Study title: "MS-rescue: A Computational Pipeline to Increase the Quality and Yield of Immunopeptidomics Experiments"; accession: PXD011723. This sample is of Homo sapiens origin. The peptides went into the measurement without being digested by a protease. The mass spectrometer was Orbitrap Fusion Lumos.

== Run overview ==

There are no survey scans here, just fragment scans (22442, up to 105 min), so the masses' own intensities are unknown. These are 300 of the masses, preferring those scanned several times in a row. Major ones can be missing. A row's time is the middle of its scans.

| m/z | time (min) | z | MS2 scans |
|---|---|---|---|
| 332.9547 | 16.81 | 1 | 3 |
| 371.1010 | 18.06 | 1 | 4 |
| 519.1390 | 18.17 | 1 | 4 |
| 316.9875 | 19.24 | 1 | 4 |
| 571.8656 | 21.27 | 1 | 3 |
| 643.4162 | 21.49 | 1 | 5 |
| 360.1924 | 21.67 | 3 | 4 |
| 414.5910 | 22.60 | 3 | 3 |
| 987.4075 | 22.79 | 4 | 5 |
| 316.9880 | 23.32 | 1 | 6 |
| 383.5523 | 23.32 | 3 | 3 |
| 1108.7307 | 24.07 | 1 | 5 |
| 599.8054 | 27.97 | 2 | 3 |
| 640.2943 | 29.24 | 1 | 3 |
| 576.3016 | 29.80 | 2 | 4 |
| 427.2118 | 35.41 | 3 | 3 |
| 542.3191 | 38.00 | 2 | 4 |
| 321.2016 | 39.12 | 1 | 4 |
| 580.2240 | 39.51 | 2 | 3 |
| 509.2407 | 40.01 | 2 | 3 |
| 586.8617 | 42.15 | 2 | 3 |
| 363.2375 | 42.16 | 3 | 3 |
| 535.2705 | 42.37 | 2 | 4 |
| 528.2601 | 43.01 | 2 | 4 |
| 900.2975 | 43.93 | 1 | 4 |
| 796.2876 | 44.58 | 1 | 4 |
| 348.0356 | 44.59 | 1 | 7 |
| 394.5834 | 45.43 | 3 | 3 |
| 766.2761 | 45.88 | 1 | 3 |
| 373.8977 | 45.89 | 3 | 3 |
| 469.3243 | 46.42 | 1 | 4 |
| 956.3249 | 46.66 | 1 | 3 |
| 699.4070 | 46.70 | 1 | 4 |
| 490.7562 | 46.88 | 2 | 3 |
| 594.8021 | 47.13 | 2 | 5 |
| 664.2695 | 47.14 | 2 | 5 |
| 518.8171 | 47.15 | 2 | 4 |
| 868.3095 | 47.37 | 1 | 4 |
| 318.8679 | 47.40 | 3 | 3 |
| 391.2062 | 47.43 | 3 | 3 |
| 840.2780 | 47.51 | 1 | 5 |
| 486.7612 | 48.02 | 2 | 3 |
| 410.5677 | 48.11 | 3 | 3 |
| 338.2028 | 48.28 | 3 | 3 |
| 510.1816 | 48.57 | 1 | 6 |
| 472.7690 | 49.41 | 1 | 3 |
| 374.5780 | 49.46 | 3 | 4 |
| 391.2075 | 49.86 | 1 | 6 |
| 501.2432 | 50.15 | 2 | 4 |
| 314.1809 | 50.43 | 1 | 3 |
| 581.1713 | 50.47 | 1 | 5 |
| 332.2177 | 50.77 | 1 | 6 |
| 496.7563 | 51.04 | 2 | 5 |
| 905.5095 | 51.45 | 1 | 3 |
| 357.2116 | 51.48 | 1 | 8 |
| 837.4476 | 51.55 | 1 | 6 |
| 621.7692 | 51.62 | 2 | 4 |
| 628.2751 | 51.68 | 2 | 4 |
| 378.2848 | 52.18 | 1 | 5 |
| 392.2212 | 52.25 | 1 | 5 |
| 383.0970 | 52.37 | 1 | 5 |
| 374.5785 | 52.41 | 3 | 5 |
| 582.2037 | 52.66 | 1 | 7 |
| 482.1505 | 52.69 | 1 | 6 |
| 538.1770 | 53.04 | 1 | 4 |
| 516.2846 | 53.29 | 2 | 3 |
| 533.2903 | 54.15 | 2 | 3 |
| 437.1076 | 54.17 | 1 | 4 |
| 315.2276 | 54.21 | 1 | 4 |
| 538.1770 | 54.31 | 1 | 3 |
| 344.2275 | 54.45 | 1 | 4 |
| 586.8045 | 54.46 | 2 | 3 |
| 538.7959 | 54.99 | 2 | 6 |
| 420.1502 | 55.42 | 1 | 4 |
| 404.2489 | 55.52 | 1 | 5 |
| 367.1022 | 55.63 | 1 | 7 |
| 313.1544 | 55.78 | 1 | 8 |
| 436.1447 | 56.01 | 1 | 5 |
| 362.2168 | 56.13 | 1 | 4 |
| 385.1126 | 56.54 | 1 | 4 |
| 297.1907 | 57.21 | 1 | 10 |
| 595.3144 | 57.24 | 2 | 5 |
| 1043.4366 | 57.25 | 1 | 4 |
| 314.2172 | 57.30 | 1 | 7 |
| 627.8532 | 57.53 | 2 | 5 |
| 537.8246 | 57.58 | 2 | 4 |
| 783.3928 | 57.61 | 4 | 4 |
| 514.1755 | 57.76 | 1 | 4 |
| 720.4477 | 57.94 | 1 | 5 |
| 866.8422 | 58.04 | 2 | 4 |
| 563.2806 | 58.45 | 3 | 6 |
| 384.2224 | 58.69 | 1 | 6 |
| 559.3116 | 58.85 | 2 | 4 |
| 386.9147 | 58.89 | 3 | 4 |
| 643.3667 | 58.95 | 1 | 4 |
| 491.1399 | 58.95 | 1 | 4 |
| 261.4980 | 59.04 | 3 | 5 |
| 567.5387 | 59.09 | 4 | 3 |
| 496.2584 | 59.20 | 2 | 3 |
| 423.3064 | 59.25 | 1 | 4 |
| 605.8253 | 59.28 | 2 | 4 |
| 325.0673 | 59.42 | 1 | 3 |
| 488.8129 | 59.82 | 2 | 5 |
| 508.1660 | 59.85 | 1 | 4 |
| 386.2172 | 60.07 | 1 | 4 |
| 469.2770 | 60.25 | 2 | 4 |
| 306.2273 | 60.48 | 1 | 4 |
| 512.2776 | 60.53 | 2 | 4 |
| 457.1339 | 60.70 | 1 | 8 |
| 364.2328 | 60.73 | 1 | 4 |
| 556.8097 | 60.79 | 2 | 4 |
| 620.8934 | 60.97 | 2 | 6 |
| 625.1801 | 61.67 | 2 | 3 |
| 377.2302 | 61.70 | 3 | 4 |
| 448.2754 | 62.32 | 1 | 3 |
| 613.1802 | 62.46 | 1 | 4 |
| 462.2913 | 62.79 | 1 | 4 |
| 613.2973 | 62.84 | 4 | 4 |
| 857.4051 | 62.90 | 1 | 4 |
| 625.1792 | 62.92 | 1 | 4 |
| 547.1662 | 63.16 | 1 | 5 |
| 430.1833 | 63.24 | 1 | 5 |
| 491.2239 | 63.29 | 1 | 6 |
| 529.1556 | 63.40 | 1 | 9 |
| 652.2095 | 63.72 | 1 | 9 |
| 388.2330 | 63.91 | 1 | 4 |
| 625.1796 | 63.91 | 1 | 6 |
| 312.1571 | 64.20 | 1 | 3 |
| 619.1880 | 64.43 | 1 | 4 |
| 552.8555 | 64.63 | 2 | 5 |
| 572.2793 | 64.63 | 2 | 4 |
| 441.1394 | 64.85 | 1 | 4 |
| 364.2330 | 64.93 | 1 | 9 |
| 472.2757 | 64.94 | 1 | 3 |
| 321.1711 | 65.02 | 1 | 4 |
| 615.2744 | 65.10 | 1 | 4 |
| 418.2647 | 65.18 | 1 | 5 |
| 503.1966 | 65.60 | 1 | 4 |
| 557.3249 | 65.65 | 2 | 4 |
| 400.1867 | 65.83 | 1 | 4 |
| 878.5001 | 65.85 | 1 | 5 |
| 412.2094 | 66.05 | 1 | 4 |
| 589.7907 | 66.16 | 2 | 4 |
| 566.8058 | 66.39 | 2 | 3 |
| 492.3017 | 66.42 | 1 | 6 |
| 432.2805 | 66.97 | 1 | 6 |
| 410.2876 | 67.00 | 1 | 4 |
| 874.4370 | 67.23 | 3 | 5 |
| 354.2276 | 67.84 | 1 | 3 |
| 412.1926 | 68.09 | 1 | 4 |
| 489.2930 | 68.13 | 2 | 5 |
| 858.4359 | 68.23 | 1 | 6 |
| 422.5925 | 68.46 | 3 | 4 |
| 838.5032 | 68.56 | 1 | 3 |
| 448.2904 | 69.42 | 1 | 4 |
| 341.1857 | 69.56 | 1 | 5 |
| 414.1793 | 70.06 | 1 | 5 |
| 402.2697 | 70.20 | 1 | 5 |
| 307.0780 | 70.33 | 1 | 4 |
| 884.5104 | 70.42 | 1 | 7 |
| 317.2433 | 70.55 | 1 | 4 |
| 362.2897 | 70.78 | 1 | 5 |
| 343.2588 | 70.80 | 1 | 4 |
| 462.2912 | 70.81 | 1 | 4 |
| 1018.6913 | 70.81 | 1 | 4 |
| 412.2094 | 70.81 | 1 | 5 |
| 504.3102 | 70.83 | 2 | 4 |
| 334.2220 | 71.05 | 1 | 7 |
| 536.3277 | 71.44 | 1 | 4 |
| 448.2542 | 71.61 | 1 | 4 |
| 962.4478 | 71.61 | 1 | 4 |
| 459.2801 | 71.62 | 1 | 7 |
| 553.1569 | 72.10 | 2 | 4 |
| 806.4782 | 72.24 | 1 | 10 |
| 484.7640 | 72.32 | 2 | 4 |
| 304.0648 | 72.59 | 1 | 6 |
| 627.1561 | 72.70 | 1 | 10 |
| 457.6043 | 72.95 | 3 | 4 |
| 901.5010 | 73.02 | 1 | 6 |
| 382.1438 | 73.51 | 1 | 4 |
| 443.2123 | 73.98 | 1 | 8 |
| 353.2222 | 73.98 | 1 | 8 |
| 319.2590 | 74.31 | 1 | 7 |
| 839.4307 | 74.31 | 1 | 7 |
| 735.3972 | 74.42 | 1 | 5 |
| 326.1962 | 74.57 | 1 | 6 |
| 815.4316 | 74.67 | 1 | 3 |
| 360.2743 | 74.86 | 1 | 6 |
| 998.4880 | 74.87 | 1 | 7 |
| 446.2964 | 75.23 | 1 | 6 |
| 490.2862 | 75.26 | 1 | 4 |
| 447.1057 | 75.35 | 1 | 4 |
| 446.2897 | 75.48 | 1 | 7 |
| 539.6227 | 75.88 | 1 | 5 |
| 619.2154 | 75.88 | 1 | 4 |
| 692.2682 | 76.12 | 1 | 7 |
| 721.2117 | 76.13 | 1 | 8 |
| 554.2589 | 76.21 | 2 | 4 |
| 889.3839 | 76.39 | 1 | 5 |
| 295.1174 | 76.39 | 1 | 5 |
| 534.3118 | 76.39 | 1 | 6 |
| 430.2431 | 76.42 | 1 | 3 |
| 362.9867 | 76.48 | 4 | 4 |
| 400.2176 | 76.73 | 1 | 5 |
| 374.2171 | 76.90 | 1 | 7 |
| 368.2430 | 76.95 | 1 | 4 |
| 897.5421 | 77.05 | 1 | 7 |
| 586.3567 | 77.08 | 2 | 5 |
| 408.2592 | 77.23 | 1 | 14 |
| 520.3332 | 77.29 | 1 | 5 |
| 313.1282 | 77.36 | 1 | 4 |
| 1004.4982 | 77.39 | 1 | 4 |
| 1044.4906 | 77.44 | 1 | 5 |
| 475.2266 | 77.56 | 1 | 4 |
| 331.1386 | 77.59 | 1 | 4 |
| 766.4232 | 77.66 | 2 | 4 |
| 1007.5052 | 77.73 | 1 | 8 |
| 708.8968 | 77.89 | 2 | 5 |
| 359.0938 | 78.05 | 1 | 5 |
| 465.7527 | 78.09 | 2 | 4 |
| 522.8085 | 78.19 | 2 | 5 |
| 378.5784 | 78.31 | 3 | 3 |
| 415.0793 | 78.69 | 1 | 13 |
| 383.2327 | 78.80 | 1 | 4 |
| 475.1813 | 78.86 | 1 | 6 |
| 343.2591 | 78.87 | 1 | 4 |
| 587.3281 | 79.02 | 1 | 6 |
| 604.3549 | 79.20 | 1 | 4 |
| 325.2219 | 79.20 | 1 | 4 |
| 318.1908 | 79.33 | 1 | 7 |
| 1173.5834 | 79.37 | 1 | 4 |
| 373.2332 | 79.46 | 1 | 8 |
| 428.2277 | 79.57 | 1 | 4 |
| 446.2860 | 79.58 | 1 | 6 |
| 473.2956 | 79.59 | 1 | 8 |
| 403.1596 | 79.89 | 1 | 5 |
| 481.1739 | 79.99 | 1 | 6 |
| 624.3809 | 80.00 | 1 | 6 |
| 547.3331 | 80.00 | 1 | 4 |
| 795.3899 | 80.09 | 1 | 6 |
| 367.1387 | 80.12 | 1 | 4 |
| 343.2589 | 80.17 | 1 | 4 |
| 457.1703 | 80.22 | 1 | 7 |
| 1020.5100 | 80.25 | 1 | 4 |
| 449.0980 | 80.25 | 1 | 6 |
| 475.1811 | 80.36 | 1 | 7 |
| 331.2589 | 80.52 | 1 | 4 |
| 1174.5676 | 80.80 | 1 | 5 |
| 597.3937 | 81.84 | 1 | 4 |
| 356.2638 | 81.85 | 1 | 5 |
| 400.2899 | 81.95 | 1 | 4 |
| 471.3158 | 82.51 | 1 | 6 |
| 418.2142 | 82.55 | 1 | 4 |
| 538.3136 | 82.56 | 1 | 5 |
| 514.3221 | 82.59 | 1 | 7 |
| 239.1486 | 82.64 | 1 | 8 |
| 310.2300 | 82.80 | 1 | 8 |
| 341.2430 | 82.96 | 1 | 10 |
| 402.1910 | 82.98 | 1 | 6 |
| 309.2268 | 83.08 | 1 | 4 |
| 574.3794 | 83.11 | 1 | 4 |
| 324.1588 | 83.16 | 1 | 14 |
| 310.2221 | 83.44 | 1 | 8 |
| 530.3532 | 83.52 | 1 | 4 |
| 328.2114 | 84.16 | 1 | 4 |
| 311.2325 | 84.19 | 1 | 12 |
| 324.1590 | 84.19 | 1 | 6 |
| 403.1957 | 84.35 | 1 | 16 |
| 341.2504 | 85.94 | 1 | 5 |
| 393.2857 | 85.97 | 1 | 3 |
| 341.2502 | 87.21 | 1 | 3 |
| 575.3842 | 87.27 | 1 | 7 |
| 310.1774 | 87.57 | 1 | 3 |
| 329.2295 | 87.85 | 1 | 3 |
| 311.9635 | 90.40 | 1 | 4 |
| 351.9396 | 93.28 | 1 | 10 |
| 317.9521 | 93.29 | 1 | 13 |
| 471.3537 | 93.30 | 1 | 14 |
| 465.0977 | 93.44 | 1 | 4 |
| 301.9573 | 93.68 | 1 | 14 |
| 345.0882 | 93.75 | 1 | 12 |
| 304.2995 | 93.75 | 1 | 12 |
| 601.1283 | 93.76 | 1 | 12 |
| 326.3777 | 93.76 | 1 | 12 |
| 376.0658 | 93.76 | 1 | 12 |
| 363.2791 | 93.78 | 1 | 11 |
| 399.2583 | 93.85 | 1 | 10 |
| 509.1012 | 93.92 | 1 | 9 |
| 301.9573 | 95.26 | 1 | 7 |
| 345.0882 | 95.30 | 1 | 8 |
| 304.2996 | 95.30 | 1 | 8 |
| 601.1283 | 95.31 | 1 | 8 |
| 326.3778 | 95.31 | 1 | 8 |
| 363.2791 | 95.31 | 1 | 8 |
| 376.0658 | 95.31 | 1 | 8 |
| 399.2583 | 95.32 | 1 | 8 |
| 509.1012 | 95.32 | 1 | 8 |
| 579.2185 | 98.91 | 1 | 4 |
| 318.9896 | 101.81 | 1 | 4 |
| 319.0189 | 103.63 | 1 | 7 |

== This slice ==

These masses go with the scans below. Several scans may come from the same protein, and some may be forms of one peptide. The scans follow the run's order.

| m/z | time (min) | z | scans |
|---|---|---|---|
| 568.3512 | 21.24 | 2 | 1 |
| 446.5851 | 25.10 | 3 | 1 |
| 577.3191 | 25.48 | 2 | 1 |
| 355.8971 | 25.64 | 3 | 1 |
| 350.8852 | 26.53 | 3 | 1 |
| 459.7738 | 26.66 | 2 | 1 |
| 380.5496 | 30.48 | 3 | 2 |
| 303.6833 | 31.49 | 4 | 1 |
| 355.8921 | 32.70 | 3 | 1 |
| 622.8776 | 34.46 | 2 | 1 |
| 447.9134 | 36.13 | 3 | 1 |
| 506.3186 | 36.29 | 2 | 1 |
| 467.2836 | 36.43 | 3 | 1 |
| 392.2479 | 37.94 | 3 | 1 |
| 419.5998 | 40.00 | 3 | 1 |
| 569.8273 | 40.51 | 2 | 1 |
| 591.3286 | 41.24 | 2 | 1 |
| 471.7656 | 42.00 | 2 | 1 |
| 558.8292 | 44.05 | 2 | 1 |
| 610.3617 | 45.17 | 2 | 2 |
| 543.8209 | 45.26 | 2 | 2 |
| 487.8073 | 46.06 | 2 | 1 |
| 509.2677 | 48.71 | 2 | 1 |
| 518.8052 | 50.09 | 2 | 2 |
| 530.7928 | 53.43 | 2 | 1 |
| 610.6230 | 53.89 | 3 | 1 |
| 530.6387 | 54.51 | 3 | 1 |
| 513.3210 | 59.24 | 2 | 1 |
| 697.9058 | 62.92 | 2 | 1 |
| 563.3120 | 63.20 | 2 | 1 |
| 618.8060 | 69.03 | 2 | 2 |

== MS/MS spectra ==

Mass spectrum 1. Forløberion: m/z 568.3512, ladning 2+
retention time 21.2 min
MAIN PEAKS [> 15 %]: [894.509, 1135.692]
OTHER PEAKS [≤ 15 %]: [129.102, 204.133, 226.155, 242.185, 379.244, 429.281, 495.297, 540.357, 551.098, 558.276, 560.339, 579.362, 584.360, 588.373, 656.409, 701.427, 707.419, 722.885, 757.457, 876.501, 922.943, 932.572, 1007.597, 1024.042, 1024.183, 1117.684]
Peak annotations: 129.102 [y1-H2O], 204.133 [y2], 242.185 [b2], 379.244 [b3], 429.281 [y4], 495.297 [b9(2+)], 579.362 [b5], 656.409 [y6], 707.419 [b6], 757.457 [y7], 876.501 [y8-H2O], 894.509 [y8], 932.572 [b8], 1007.597 [y9], 1135.692 [parent]
Hits: {"KLHTVQPKGK": "very strong"}

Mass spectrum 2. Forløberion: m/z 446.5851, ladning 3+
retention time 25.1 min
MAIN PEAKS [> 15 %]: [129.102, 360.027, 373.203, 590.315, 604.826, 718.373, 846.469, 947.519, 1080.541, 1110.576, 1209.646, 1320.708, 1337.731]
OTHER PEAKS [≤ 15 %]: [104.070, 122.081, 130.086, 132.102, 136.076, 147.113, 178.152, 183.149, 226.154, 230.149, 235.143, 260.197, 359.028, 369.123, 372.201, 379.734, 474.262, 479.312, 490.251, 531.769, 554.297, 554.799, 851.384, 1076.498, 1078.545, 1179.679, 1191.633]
Peak annotations: 129.102 [y1-H2O], 130.086 [y1-NH3], 136.076 [immonium Y], 147.113 [y1], 260.197 [y2], 474.262 [y10(2+)], 590.315 [y6], 718.373 [y8], 846.469 [y9], 947.519 [y10], 1078.545 [b11], 1110.576 [y11], 1191.633 [b12], 1209.646 [y12]
Hits: {"KVYTKGAGSGELK": "very strong"}

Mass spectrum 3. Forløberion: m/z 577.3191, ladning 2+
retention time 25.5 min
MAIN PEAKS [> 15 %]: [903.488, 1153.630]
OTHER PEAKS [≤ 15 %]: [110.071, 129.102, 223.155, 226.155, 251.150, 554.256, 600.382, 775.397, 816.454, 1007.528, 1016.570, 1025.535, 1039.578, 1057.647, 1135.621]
Peak annotations: 110.071 [immonium H], 129.102 [y1-H2O], 223.155 [a2], 251.150 [b2], 554.256 [b5], 600.382 [y5], 816.454 [y7], 903.488 [y8], 1007.528 [b9], 1016.570 [y9], 1153.630 [parent]
Hits: {"HLSSEPLSRK": "very strong"}

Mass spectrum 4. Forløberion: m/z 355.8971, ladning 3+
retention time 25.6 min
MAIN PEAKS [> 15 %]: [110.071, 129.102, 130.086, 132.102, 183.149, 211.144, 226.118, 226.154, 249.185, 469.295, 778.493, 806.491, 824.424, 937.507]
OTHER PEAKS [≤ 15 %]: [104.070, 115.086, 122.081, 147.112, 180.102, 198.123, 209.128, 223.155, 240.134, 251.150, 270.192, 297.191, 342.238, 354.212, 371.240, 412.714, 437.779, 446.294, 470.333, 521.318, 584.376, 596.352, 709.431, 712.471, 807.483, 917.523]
Peak annotations: 132.102 [y1], 209.128 [b2-NH3], 226.154 [b2], 342.238 [y3], 354.212 [b3], 371.240 [int(KNK)], 469.295 [y8(2+)], 470.333 [y4], 584.376 [y5], 596.352 [b5], 712.471 [y6]
Hits: {"KPQKNKPLL": "very strong"}

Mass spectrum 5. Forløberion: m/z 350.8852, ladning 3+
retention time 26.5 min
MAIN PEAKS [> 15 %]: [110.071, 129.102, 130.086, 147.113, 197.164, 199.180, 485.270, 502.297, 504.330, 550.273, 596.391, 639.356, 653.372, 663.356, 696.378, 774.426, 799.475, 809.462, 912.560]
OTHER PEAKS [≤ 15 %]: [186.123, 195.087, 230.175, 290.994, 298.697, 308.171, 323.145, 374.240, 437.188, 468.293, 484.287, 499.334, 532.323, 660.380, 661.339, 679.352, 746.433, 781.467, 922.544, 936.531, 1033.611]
Peak annotations: 110.071 [immonium H], 129.102 [y1-H2O], 130.086 [y1-NH3], 147.113 [y1], 195.087 [int(GH)], 308.171 [int(LGH)], 323.145 [int(GHQ)], 374.240 [y3], 437.188 [int(GHQN)], 484.287 [y4-H2O], 485.270 [y4-NH3], 502.297 [y4], 532.323 [b5-NH3], 639.356 [y5], 660.380 [b6-NH3], 679.352 [y6-NH3], 696.378 [y6], 774.426 [b7-NH3], 809.462 [y7], 922.544 [y8]
Hits: {"KLLGHQNLK": "very strong"}

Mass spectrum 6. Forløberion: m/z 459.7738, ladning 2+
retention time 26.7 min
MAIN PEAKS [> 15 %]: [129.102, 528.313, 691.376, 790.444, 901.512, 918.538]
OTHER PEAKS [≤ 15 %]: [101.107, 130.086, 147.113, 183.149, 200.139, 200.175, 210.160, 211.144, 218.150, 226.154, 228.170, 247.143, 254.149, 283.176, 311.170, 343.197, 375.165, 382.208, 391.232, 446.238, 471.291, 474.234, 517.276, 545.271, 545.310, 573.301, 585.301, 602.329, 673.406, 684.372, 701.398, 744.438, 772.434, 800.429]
Peak annotations: 101.107 [a1], 129.102 [y1-H2O], 130.086 [y1-NH3], 147.113 [y1], 200.139 [y2-H2O], 200.175 [a2], 210.160 [b2-H2O], 211.144 [b2-NH3], 218.150 [y2], 228.170 [b2], 254.149 [int(PGV)], 311.170 [int(GPGV)], 375.165 [int(YGPG)], 391.232 [b3], 471.291 [y5], 528.313 [y6], 545.310 [b5], 585.301 [b6-NH3], 602.329 [b6], 673.406 [a7], 684.372 [b7-NH3], 691.376 [y7], 701.398 [b7], 744.438 [a8], 772.434 [b8], 790.444 [y8], 918.538 [parent]
Hits: {"KVYGPGVAK": "very strong"}

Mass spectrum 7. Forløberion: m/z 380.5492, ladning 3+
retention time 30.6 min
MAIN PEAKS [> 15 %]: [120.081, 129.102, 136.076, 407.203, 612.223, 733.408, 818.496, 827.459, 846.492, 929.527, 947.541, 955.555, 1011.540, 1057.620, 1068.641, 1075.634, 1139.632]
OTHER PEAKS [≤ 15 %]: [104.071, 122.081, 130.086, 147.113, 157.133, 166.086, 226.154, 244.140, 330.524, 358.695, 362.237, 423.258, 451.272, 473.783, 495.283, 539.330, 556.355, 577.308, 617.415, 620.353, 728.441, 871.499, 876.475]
Peak annotations: 129.102 [y1-H2O], 130.086 [y1-NH3], 136.076 [immonium Y], 147.113 [y1], 244.140 [b2], 358.695 [b6-NH3(2+)], 407.203 [b3], 556.355 [y5-CH4SO], 577.308 [b5], 620.353 [y5], 733.408 [b6], 818.496 [a7], 846.492 [b7], 929.527 [b8-CH4SO], 1139.632 [parent]
Hits: {"RSYLGRLM(+15.99)K": "very strong"}

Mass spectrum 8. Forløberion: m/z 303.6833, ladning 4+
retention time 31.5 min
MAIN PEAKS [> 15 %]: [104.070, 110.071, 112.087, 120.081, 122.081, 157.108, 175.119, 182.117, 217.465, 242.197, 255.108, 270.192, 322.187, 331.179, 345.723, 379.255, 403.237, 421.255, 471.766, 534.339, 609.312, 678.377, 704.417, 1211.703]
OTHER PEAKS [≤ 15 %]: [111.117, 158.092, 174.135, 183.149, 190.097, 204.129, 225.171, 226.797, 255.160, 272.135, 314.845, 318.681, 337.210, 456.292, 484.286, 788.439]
Peak annotations: 110.071 [immonium H], 112.087 [immonium R-NH3], 120.081 [immonium F], 157.108 [y1-H2O], 158.092 [y1-NH3], 175.119 [y1], 204.129 [b3(2+)], 226.797 [b5(3+)], 242.197 [a2], 270.192 [b2], 272.135 [int(DR)], 314.845 [y7(3+)], 322.187 [y2], 331.179 [b5-NH3(2+)], 337.210 [y5-NH3(2+)], 345.723 [y5(2+)], 379.255 [a3], 403.237 [y6(2+)], 421.255 [y3], 471.766 [y7(2+)], 484.286 [int(DRIV)], 534.339 [y4], 678.377 [b5], 788.439 [y6-NH3], 1211.703 [parent]
Hits: {"RLHDRIVFR": "very strong"}

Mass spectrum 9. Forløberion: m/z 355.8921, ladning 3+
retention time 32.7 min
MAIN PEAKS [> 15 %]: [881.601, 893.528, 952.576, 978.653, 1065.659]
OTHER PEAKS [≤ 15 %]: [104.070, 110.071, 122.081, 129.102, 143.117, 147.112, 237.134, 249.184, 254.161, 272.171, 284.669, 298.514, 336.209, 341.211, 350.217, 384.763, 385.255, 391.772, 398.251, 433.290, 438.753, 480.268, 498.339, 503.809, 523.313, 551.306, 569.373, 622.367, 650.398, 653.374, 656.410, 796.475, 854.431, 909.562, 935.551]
Peak annotations: 237.134 [b2-NH3], 254.161 [b2], 284.669 [b5(2+)], 341.211 [b6(2+)], 350.217 [parent-NH3(3+)], 385.255 [y3], 480.268 [b4-NH3], 498.339 [y4], 551.306 [b5-NH3], 569.373 [y5], 656.410 [y6], 909.562 [y8], 1065.659 [parent]
Hits: {"RPRSALPRL": "very strong"}

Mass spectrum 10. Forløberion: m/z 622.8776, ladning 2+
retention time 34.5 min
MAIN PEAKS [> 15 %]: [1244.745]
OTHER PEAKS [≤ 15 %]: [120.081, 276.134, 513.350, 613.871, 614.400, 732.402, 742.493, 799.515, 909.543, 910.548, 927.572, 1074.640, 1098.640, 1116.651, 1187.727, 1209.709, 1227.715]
Peak annotations: 120.081 [immonium F], 513.350 [y4], 613.871 [parent-H2O(2+)], 614.400 [y5], 732.402 [b7], 742.493 [y6], 799.515 [y7], 910.548 [y8-NH3], 927.572 [y8], 1074.640 [y9], 1098.640 [b10], 1187.727 [y10], 1244.745 [parent]
Hits: {"GLFQGKTPLRK": "very strong"}

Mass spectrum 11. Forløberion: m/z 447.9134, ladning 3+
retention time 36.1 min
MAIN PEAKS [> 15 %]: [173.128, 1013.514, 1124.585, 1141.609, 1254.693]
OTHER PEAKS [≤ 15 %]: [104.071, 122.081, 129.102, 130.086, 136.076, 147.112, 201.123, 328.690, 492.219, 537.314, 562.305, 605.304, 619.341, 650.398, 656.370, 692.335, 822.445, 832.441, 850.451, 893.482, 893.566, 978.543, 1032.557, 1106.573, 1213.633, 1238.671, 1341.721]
Peak annotations: 129.102 [y1-H2O], 130.086 [y1-NH3], 136.076 [immonium Y], 147.112 [y1], 173.128 [a2], 201.123 [b2], 492.219 [int(YRGD)], 537.314 [y4], 562.305 [y9-H2O(2+)], 619.341 [y10-NH3(2+)], 650.398 [y5], 692.335 [b6], 822.445 [y7], 978.543 [y8], 1032.557 [b9], 1124.585 [y9-NH3], 1141.609 [y9], 1254.693 [y10], 1341.721 [parent]
Hits: {"SLYRGDIARYK": "very strong"}

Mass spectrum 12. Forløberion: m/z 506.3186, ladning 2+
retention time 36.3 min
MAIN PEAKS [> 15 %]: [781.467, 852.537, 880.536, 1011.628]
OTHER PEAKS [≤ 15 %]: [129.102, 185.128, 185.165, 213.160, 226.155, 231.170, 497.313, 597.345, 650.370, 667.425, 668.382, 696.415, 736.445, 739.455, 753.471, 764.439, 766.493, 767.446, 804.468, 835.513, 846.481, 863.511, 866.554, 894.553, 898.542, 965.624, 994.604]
Peak annotations: 213.160 [y2-H2O], 231.170 [y2], 497.313 [parent-H2O(2+)], 597.345 [b5], 650.370 [b6-H2O], 667.425 [int(PRTKAL)], 668.382 [b6], 753.471 [a7], 764.439 [b7-NH3], 781.467 [b7], 852.537 [a8], 863.511 [b8-NH3], 880.536 [b8], 1011.628 [parent]
Hits: {"NPRTKALVL": "very strong"}

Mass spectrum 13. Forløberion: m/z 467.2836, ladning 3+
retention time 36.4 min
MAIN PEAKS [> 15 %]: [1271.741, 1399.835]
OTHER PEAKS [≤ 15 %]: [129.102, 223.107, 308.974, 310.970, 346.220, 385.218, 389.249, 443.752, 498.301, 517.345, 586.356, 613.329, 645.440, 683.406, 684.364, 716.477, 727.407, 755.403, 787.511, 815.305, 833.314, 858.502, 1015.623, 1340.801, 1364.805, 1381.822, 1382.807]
Peak annotations: 129.102 [y1-H2O], 385.218 [b3], 498.301 [b4], 517.345 [y4], 613.329 [b5], 645.440 [y5], 684.364 [b6], 716.477 [y6], 727.407 [a7], 755.403 [b7], 787.511 [y7], 1015.623 [y9], 1399.835 [parent]
Hits: {"RLDLDAAKTRLK": "very strong"}

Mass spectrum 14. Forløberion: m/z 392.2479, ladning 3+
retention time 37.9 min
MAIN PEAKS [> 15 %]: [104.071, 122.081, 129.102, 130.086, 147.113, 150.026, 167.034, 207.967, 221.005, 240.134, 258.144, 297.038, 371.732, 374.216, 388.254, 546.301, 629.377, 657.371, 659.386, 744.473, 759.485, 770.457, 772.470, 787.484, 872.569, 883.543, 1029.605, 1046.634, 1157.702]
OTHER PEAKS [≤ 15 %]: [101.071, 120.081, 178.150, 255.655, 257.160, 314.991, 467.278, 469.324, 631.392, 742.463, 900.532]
Peak annotations: 101.071 [immonium Q], 120.081 [immonium F], 129.102 [y1-H2O], 130.086 [y1-NH3], 147.113 [y1], 255.655 [b4-NH3(2+)], 257.160 [y2-H2O], 258.144 [y2-NH3], 388.254 [y3], 467.278 [y7(2+)], 546.301 [int(IREF)], 657.371 [b5-NH3], 759.485 [a6], 770.457 [b6-NH3], 787.484 [b6], 883.543 [b7-NH3], 1029.605 [y8-NH3], 1046.634 [y8]
Hits: {"KIREFILQK": "very strong"}

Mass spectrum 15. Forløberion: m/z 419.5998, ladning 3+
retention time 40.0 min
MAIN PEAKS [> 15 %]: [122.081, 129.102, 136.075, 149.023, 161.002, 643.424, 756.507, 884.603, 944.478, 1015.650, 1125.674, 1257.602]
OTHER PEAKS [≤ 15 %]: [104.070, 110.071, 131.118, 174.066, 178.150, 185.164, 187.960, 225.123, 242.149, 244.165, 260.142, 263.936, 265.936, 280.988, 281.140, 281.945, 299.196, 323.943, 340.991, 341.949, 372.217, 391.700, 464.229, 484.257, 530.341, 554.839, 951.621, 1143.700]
Peak annotations: 129.102 [y1-H2O], 225.123 [b2-NH3], 242.149 [b2], 484.257 [b4-NH3], 530.341 [y4], 643.424 [y5], 756.507 [y6], 884.603 [y7], 1015.650 [y8], 1143.700 [y9]
Hits: {"IQMKIILRNK": "very strong"}

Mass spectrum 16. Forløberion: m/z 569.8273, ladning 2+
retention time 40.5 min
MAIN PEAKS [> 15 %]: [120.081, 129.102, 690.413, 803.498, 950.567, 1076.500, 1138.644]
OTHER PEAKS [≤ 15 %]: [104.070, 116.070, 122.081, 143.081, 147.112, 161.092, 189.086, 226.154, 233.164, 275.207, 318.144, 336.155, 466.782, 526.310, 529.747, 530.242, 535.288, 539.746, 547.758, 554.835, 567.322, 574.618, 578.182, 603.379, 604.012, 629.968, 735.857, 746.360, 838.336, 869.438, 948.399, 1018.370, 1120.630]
Peak annotations: 120.081 [immonium F], 129.102 [y1-H2O], 147.112 [y1], 161.092 [a2], 189.086 [b2], 275.207 [y2], 318.144 [b3-H2O], 336.155 [b3], 466.782 [y8-H2O(2+)], 526.310 [y9(2+)], 603.379 [y5], 690.413 [y6], 803.498 [y7], 950.567 [y8], 1138.644 [parent]
Hits: {"STFLSNTLKK": "very strong"}

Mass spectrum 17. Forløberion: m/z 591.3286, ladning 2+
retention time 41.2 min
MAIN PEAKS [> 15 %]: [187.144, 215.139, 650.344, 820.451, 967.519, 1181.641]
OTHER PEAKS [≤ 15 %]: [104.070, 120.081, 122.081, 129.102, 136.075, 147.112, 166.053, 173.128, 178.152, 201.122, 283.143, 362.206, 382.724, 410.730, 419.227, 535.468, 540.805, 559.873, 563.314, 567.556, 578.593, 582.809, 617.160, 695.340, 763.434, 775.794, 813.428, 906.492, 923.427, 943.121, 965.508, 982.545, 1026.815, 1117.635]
Peak annotations: 120.081 [immonium F], 129.102 [y1-H2O], 147.112 [y1], 173.128 [int(LS-CO)], 187.144 [a2], 201.122 [int(LS)], 215.139 [b2], 362.206 [b3], 410.730 [y8(2+)], 419.227 [b4], 540.805 [y10(2+)], 563.314 [y5], 582.809 [parent-NH3(2+)], 650.344 [y6], 763.434 [y7], 820.451 [y8], 967.519 [y9]
Hits: {"TLFGLSSNSKK": "very strong"}

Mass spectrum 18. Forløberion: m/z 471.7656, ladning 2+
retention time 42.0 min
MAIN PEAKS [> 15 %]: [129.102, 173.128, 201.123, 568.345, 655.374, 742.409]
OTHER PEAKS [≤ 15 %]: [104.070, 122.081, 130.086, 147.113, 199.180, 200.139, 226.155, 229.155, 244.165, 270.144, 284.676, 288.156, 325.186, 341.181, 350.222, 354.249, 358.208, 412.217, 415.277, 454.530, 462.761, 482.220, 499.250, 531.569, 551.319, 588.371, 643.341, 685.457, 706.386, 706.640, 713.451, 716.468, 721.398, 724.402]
Peak annotations: 129.102 [y1-H2O], 130.086 [y1-NH3], 147.113 [y1], 173.128 [a2], 201.123 [b2], 226.155 [y2-H2O], 244.165 [y2], 270.144 [b3-H2O], 284.676 [y5(2+)], 288.156 [b3], 325.186 [int(PLN)], 341.181 [y3-NH3], 358.208 [y3], 412.217 [int(SPLN)], 462.761 [parent-H2O(2+)], 551.319 [y5-NH3], 568.345 [y5], 655.374 [y6], 724.402 [y7-H2O], 742.409 [y7]
Hits: {"SLSSPLNPK": "very strong"}

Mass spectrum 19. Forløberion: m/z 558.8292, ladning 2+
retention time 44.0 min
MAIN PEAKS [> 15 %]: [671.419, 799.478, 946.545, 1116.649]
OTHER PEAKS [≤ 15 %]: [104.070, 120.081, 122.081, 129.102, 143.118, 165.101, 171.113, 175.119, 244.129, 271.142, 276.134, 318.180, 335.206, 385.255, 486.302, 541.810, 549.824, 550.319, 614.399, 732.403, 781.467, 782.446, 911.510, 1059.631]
Against scan 10, the neutral mass is about 128.10 Da lighter. Recurring here: that scan's b7. Shifted by that mass: that scan's y4 to 385.255 (y3 here), y5 to 486.302 (y4 here), y6 to 614.399 (y5 here), y7 to 671.419 (y6 here), y8 to 799.478 (y7 here).
Peak annotations: 120.081 [immonium F], 143.118 [a2], 171.113 [b2], 175.119 [y1], 276.134 [int(FQ)], 318.180 [b3], 385.255 [y3], 486.302 [y4], 549.824 [parent-H2O(2+)], 550.319 [parent-NH3(2+)], 614.399 [y5], 671.419 [y6], 732.403 [b7], 781.467 [y7-H2O], 782.446 [y7-NH3], 799.478 [y7], 946.545 [y8], 1059.631 [y9], 1116.649 [parent]
Hits: {"GLFQGKTPLR": "very strong"}

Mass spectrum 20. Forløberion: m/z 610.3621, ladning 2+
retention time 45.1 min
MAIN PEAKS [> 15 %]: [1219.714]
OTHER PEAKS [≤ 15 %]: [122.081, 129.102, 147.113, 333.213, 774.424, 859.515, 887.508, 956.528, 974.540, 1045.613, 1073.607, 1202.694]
Peak annotations: 129.102 [y1-H2O], 147.113 [y1], 333.213 [y3], 774.424 [b6], 859.515 [a7], 887.508 [b7], 956.528 [b8-H2O], 974.540 [b8], 1045.613 [a9], 1073.607 [b9], 1219.714 [parent]
Hits: {"RLVNYQISVK": "strong"}

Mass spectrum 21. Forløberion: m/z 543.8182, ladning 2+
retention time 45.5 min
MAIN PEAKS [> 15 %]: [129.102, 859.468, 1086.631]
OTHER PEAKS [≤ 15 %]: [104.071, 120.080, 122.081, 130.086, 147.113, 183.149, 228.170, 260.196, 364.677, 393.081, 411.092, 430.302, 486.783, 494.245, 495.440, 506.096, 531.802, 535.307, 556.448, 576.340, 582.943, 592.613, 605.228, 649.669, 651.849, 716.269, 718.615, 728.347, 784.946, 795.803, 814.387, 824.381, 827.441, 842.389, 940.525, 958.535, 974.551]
Peak annotations: 129.102 [y1-H2O], 130.086 [y1-NH3], 147.113 [y1], 228.170 [b2], 260.196 [y2], 430.302 [y4], 535.307 [parent-NH3(2+)], 827.441 [b7], 859.468 [y7], 940.525 [b8], 958.535 [y8], 1086.631 [parent]
Hits: {"KVWQDGILK": "very strong"}

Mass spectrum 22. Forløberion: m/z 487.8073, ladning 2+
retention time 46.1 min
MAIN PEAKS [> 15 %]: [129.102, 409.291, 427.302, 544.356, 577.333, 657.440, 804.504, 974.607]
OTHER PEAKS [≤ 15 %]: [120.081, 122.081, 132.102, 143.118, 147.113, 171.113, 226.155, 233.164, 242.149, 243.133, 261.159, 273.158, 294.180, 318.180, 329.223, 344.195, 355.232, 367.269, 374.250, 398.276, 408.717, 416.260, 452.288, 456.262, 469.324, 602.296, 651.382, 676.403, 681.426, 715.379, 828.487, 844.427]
Peak annotations: no assignments
Hits: no confident match

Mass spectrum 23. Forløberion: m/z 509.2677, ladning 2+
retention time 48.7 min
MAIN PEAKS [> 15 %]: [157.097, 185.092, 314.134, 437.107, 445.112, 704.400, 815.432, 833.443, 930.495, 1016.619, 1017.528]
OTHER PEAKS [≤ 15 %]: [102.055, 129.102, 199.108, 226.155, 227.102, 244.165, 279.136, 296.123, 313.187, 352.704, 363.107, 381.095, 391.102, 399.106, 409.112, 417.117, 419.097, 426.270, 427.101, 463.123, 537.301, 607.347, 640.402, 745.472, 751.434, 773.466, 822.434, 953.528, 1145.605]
Peak annotations: 102.055 [immonium E], 157.097 [a2], 185.092 [b2], 199.108 [int(PE-CO)], 227.102 [int(PE)], 279.136 [y2], 296.123 [b3-H2O], 313.187 [int(PSK)], 314.134 [b3], 352.704 [y6(2+)], 426.270 [int(PSKI)], 607.347 [y5], 640.402 [y6-CH4SO], 704.400 [y6], 815.432 [y7-H2O], 822.434 [b8-CH4SO], 833.443 [y7], 930.495 [y8], 1017.528 [parent]
Hits: {"SPEPSKIM(+15.99)L": "very strong"}

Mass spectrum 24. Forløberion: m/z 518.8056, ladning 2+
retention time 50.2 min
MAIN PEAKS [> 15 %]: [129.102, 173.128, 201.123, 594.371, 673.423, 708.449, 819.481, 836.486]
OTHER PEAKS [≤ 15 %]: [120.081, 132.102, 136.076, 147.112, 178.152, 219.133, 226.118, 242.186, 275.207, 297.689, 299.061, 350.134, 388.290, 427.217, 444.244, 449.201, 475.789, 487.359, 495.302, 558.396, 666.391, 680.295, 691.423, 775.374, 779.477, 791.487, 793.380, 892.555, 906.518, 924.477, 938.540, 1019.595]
Peak annotations: 129.102 [y1-H2O], 136.076 [immonium Y], 147.112 [y1], 173.128 [a2], 201.123 [b2], 242.186 [int(LK)], 275.207 [y2], 350.134 [int(YDA)], 388.290 [y3], 449.201 [int(YDAV)], 487.359 [y4], 558.396 [y5], 673.423 [y6], 836.486 [y7]
Hits: {"SLYDAVLKK": "very strong"}

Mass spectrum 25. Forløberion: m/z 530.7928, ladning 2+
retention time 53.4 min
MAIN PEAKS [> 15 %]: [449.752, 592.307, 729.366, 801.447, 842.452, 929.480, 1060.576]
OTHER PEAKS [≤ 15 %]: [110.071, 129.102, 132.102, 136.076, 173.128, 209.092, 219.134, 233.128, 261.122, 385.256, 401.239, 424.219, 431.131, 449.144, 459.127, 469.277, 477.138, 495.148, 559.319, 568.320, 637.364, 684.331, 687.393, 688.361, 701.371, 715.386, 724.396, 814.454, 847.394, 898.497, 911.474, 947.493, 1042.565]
Peak annotations: 110.071 [immonium H], 132.102 [y1], 209.092 [b2], 219.134 [y2], 424.219 [b4], 469.277 [y4], 592.307 [b6], 637.364 [y6], 701.371 [a7], 724.396 [y7], 729.366 [b7], 814.454 [a8], 842.452 [b8], 911.474 [b9-H2O], 929.480 [b9], 1060.576 [parent]
Hits: {"(-17.03)-QPKSPAHLSL": "very strong"}

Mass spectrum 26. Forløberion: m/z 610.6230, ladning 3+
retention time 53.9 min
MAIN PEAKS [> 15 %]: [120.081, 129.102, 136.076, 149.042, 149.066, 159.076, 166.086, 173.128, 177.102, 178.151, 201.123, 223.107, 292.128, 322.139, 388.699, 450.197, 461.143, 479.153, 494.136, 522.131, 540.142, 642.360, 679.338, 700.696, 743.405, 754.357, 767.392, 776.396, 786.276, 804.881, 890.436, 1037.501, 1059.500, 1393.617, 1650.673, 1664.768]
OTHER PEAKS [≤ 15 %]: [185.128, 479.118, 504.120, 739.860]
Peak annotations: 120.081 [immonium F], 136.076 [immonium Y], 159.076 [b2], 166.086 [y1], 223.107 [y2], 322.139 [b3], 450.197 [b4], 1393.617 [b12], 1664.768 [b15]
Hits: {"TGYQVDKNKDDELTGF": "strong"}

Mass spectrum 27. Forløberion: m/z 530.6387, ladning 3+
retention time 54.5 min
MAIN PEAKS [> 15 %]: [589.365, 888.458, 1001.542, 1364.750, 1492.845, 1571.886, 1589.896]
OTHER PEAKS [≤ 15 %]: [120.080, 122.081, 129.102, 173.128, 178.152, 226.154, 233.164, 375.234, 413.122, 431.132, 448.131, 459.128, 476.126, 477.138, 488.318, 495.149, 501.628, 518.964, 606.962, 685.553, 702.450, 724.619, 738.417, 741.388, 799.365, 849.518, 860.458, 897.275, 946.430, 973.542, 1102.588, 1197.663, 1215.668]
Peak annotations: 120.080 [immonium F], 226.154 [b2], 375.234 [y3], 488.318 [y4], 589.365 [y5], 702.450 [y6], 738.417 [y12-NH3(2+)], 741.388 [b6], 849.518 [y7], 860.458 [a7], 888.458 [b7], 973.542 [a8], 1001.542 [b8], 1102.588 [b9], 1197.663 [b10-H2O], 1215.668 [b10], 1364.750 [y11], 1492.845 [y12], 1589.896 [parent]
Hits: {"PKTREEFLTLIRS": "very strong"}

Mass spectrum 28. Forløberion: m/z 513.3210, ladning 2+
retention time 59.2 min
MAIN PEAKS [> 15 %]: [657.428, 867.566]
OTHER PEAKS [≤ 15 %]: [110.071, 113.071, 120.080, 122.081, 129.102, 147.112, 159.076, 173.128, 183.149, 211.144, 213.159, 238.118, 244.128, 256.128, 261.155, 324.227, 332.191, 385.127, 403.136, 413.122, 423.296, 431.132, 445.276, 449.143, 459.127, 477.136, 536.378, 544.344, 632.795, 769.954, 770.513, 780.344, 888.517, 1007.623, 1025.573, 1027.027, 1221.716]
Peak annotations: 129.102 [y1-H2O], 147.112 [y1], 159.076 [b2], 183.149 [int(PL-CO)], 211.144 [int(PL)], 213.159 [int(LV)], 238.118 [b3-H2O], 244.128 [y2-NH3], 256.128 [b3], 261.155 [y2], 324.227 [int(PLL)], 332.191 [y3], 423.296 [int(PLLV)], 445.276 [y4], 536.378 [int(PLLVI)], 544.344 [y5], 657.428 [y6], 770.513 [y7], 867.566 [y8]
Hits: {"GTPLLVIANK": "very strong"}

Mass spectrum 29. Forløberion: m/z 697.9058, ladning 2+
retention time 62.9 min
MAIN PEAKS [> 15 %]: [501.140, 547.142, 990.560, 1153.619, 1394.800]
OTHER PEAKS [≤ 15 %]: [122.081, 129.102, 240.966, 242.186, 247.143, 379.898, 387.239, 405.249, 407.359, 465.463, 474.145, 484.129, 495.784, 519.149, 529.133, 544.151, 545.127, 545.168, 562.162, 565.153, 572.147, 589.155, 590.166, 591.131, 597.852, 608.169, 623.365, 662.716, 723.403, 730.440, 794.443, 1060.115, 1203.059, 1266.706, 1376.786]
Peak annotations: 129.102 [y1-H2O], 242.186 [b2], 387.239 [b3-H2O], 405.249 [b3], 495.784 [y9(2+)], 723.403 [y6], 794.443 [y7], 990.560 [y9], 1153.619 [y10], 1266.706 [y11], 1394.800 [parent]
Hits: {"KLYPVASLFTQK": "strong"}

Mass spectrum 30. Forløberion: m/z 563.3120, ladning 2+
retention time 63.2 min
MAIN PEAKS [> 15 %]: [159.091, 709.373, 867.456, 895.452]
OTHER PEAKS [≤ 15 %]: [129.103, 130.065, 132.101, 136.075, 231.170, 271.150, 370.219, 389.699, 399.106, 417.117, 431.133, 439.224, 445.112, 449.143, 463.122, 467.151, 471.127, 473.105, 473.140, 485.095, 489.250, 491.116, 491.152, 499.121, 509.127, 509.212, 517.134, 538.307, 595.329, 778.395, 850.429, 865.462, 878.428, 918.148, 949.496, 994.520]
Peak annotations: 132.101 [y1], 159.091 [immonium W], 231.170 [y2], 271.150 [b2], 370.219 [b3], 439.224 [b8-H2O(2+)], 489.250 [b9-NH3(2+)], 538.307 [b5], 595.329 [b6], 709.373 [b7], 867.456 [a8], 878.428 [b8-NH3], 895.452 [b8], 994.520 [b9]
Hits: {"NRVPAGNWVL": "very strong"}

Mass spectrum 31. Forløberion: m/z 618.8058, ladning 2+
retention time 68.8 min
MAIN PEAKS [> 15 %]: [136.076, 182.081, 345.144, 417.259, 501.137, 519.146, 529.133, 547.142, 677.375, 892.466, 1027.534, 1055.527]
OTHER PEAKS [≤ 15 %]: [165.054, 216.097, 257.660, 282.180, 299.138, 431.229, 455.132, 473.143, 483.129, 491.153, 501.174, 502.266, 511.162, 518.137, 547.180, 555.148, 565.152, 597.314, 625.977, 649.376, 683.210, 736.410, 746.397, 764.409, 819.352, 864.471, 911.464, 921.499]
Peak annotations: 136.076 [immonium Y], 182.081 [y1], 216.097 [int(SQ)], 257.660 [b4(2+)], 345.144 [y2], 417.259 [b3], 677.375 [b5], 736.410 [a6], 746.397 [b6-H2O], 764.409 [b6], 864.471 [a7], 892.466 [b7], 1027.534 [a8], 1055.527 [b8]
Hits: {"RLFPYSQYY": "very strong"}

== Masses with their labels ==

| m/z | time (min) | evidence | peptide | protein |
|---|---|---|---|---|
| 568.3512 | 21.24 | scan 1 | KLHTVQPKGK | PSMD4 (or a close relative) |
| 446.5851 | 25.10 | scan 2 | KVYTKGAGSGELK | FLNA |
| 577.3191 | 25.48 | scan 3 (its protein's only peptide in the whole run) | HLSSEPLSRK | MT-ND4 (rests on one peptide) |
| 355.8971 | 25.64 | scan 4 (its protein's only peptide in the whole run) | KPQKNKPLL | NEMF (rests on one peptide) |
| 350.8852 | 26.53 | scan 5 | KLLGHQNLK | HMMR |
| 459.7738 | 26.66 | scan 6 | KVYGPGVAK | FLNA |
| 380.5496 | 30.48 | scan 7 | RSYLGRLM(+15.99)K | VPS52 |
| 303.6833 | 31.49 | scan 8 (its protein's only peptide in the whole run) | RLHDRIVFR | PNPO (rests on one peptide) |
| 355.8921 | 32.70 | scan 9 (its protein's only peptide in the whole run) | RPRSALPRL | FZD2 (rests on one peptide) |
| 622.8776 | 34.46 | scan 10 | GLFQGKTPLRK | TPX2 |
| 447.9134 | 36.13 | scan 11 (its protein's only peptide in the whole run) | SLYRGDIARYK | NRDE2 (rests on one peptide) |
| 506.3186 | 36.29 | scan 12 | NPRTKALVL | FMNL3 (or a close relative) |
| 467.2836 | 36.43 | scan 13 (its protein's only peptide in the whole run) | RLDLDAAKTRLK | SH3GLB1 (rests on one peptide) |
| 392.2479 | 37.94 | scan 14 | KIREFILQK | VPS52 |
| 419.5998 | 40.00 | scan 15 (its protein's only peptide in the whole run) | IQMKIILRNK | ZDHHC6 (rests on one peptide) |
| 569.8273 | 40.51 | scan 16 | STFLSNTLKK | ZNF644 |
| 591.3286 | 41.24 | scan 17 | TLFGLSSNSKK | CPT1A |
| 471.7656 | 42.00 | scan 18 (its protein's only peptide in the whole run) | SLSSPLNPK | BAZ1B (rests on one peptide) |
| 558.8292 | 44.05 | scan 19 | GLFQGKTPLR | TPX2 |
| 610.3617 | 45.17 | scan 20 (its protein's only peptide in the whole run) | RLVNYQISVK | GUSBP1 (rests on one peptide) |
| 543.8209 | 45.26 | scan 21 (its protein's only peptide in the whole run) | KVWQDGILK | ZGRF1 (rests on one peptide) |
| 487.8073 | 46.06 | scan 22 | no label | - |
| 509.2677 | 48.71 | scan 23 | SPEPSKIM(+15.99)L | SON |
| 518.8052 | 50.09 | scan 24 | SLYDAVLKK | EFL1 |
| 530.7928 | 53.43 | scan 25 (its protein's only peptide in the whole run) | (-17.03)-QPKSPAHLSL | SRP72 (rests on one peptide) |
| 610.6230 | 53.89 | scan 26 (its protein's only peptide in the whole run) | TGYQVDKNKDDELTGF | CSTA (rests on one peptide) |
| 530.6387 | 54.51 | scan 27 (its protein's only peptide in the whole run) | PKTREEFLTLIRS | GCH1 (rests on one peptide) |
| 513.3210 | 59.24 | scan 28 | GTPLLVIANK | ARL4C |
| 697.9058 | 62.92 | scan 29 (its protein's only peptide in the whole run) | KLYPVASLFTQK | PDPR (rests on one peptide) |
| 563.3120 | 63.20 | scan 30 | NRVPAGNWVL | EFTUD2 |
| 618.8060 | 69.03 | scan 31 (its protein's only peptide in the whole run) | RLFPYSQYY | PRIM1 (rests on one peptide) |

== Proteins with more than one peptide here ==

- Scans 2 and 6: 2 peptides of Filamin-A (FLNA, P21333). These scans cover residues 504-516 and 773-781 of its 2647 residues.
- Scans 7 and 14: 2 peptides of Vacuolar protein sorting-associated protein 52 homolog (VPS52, Q8N1B4). These scans cover residues 237-245 and 301-309 of its 723 residues.
- Scans 10 and 19: 2 peptides of Targeting protein for Xklp2 (TPX2, Q9ULW0). These scans cover residues 53-63 of its 747 residues.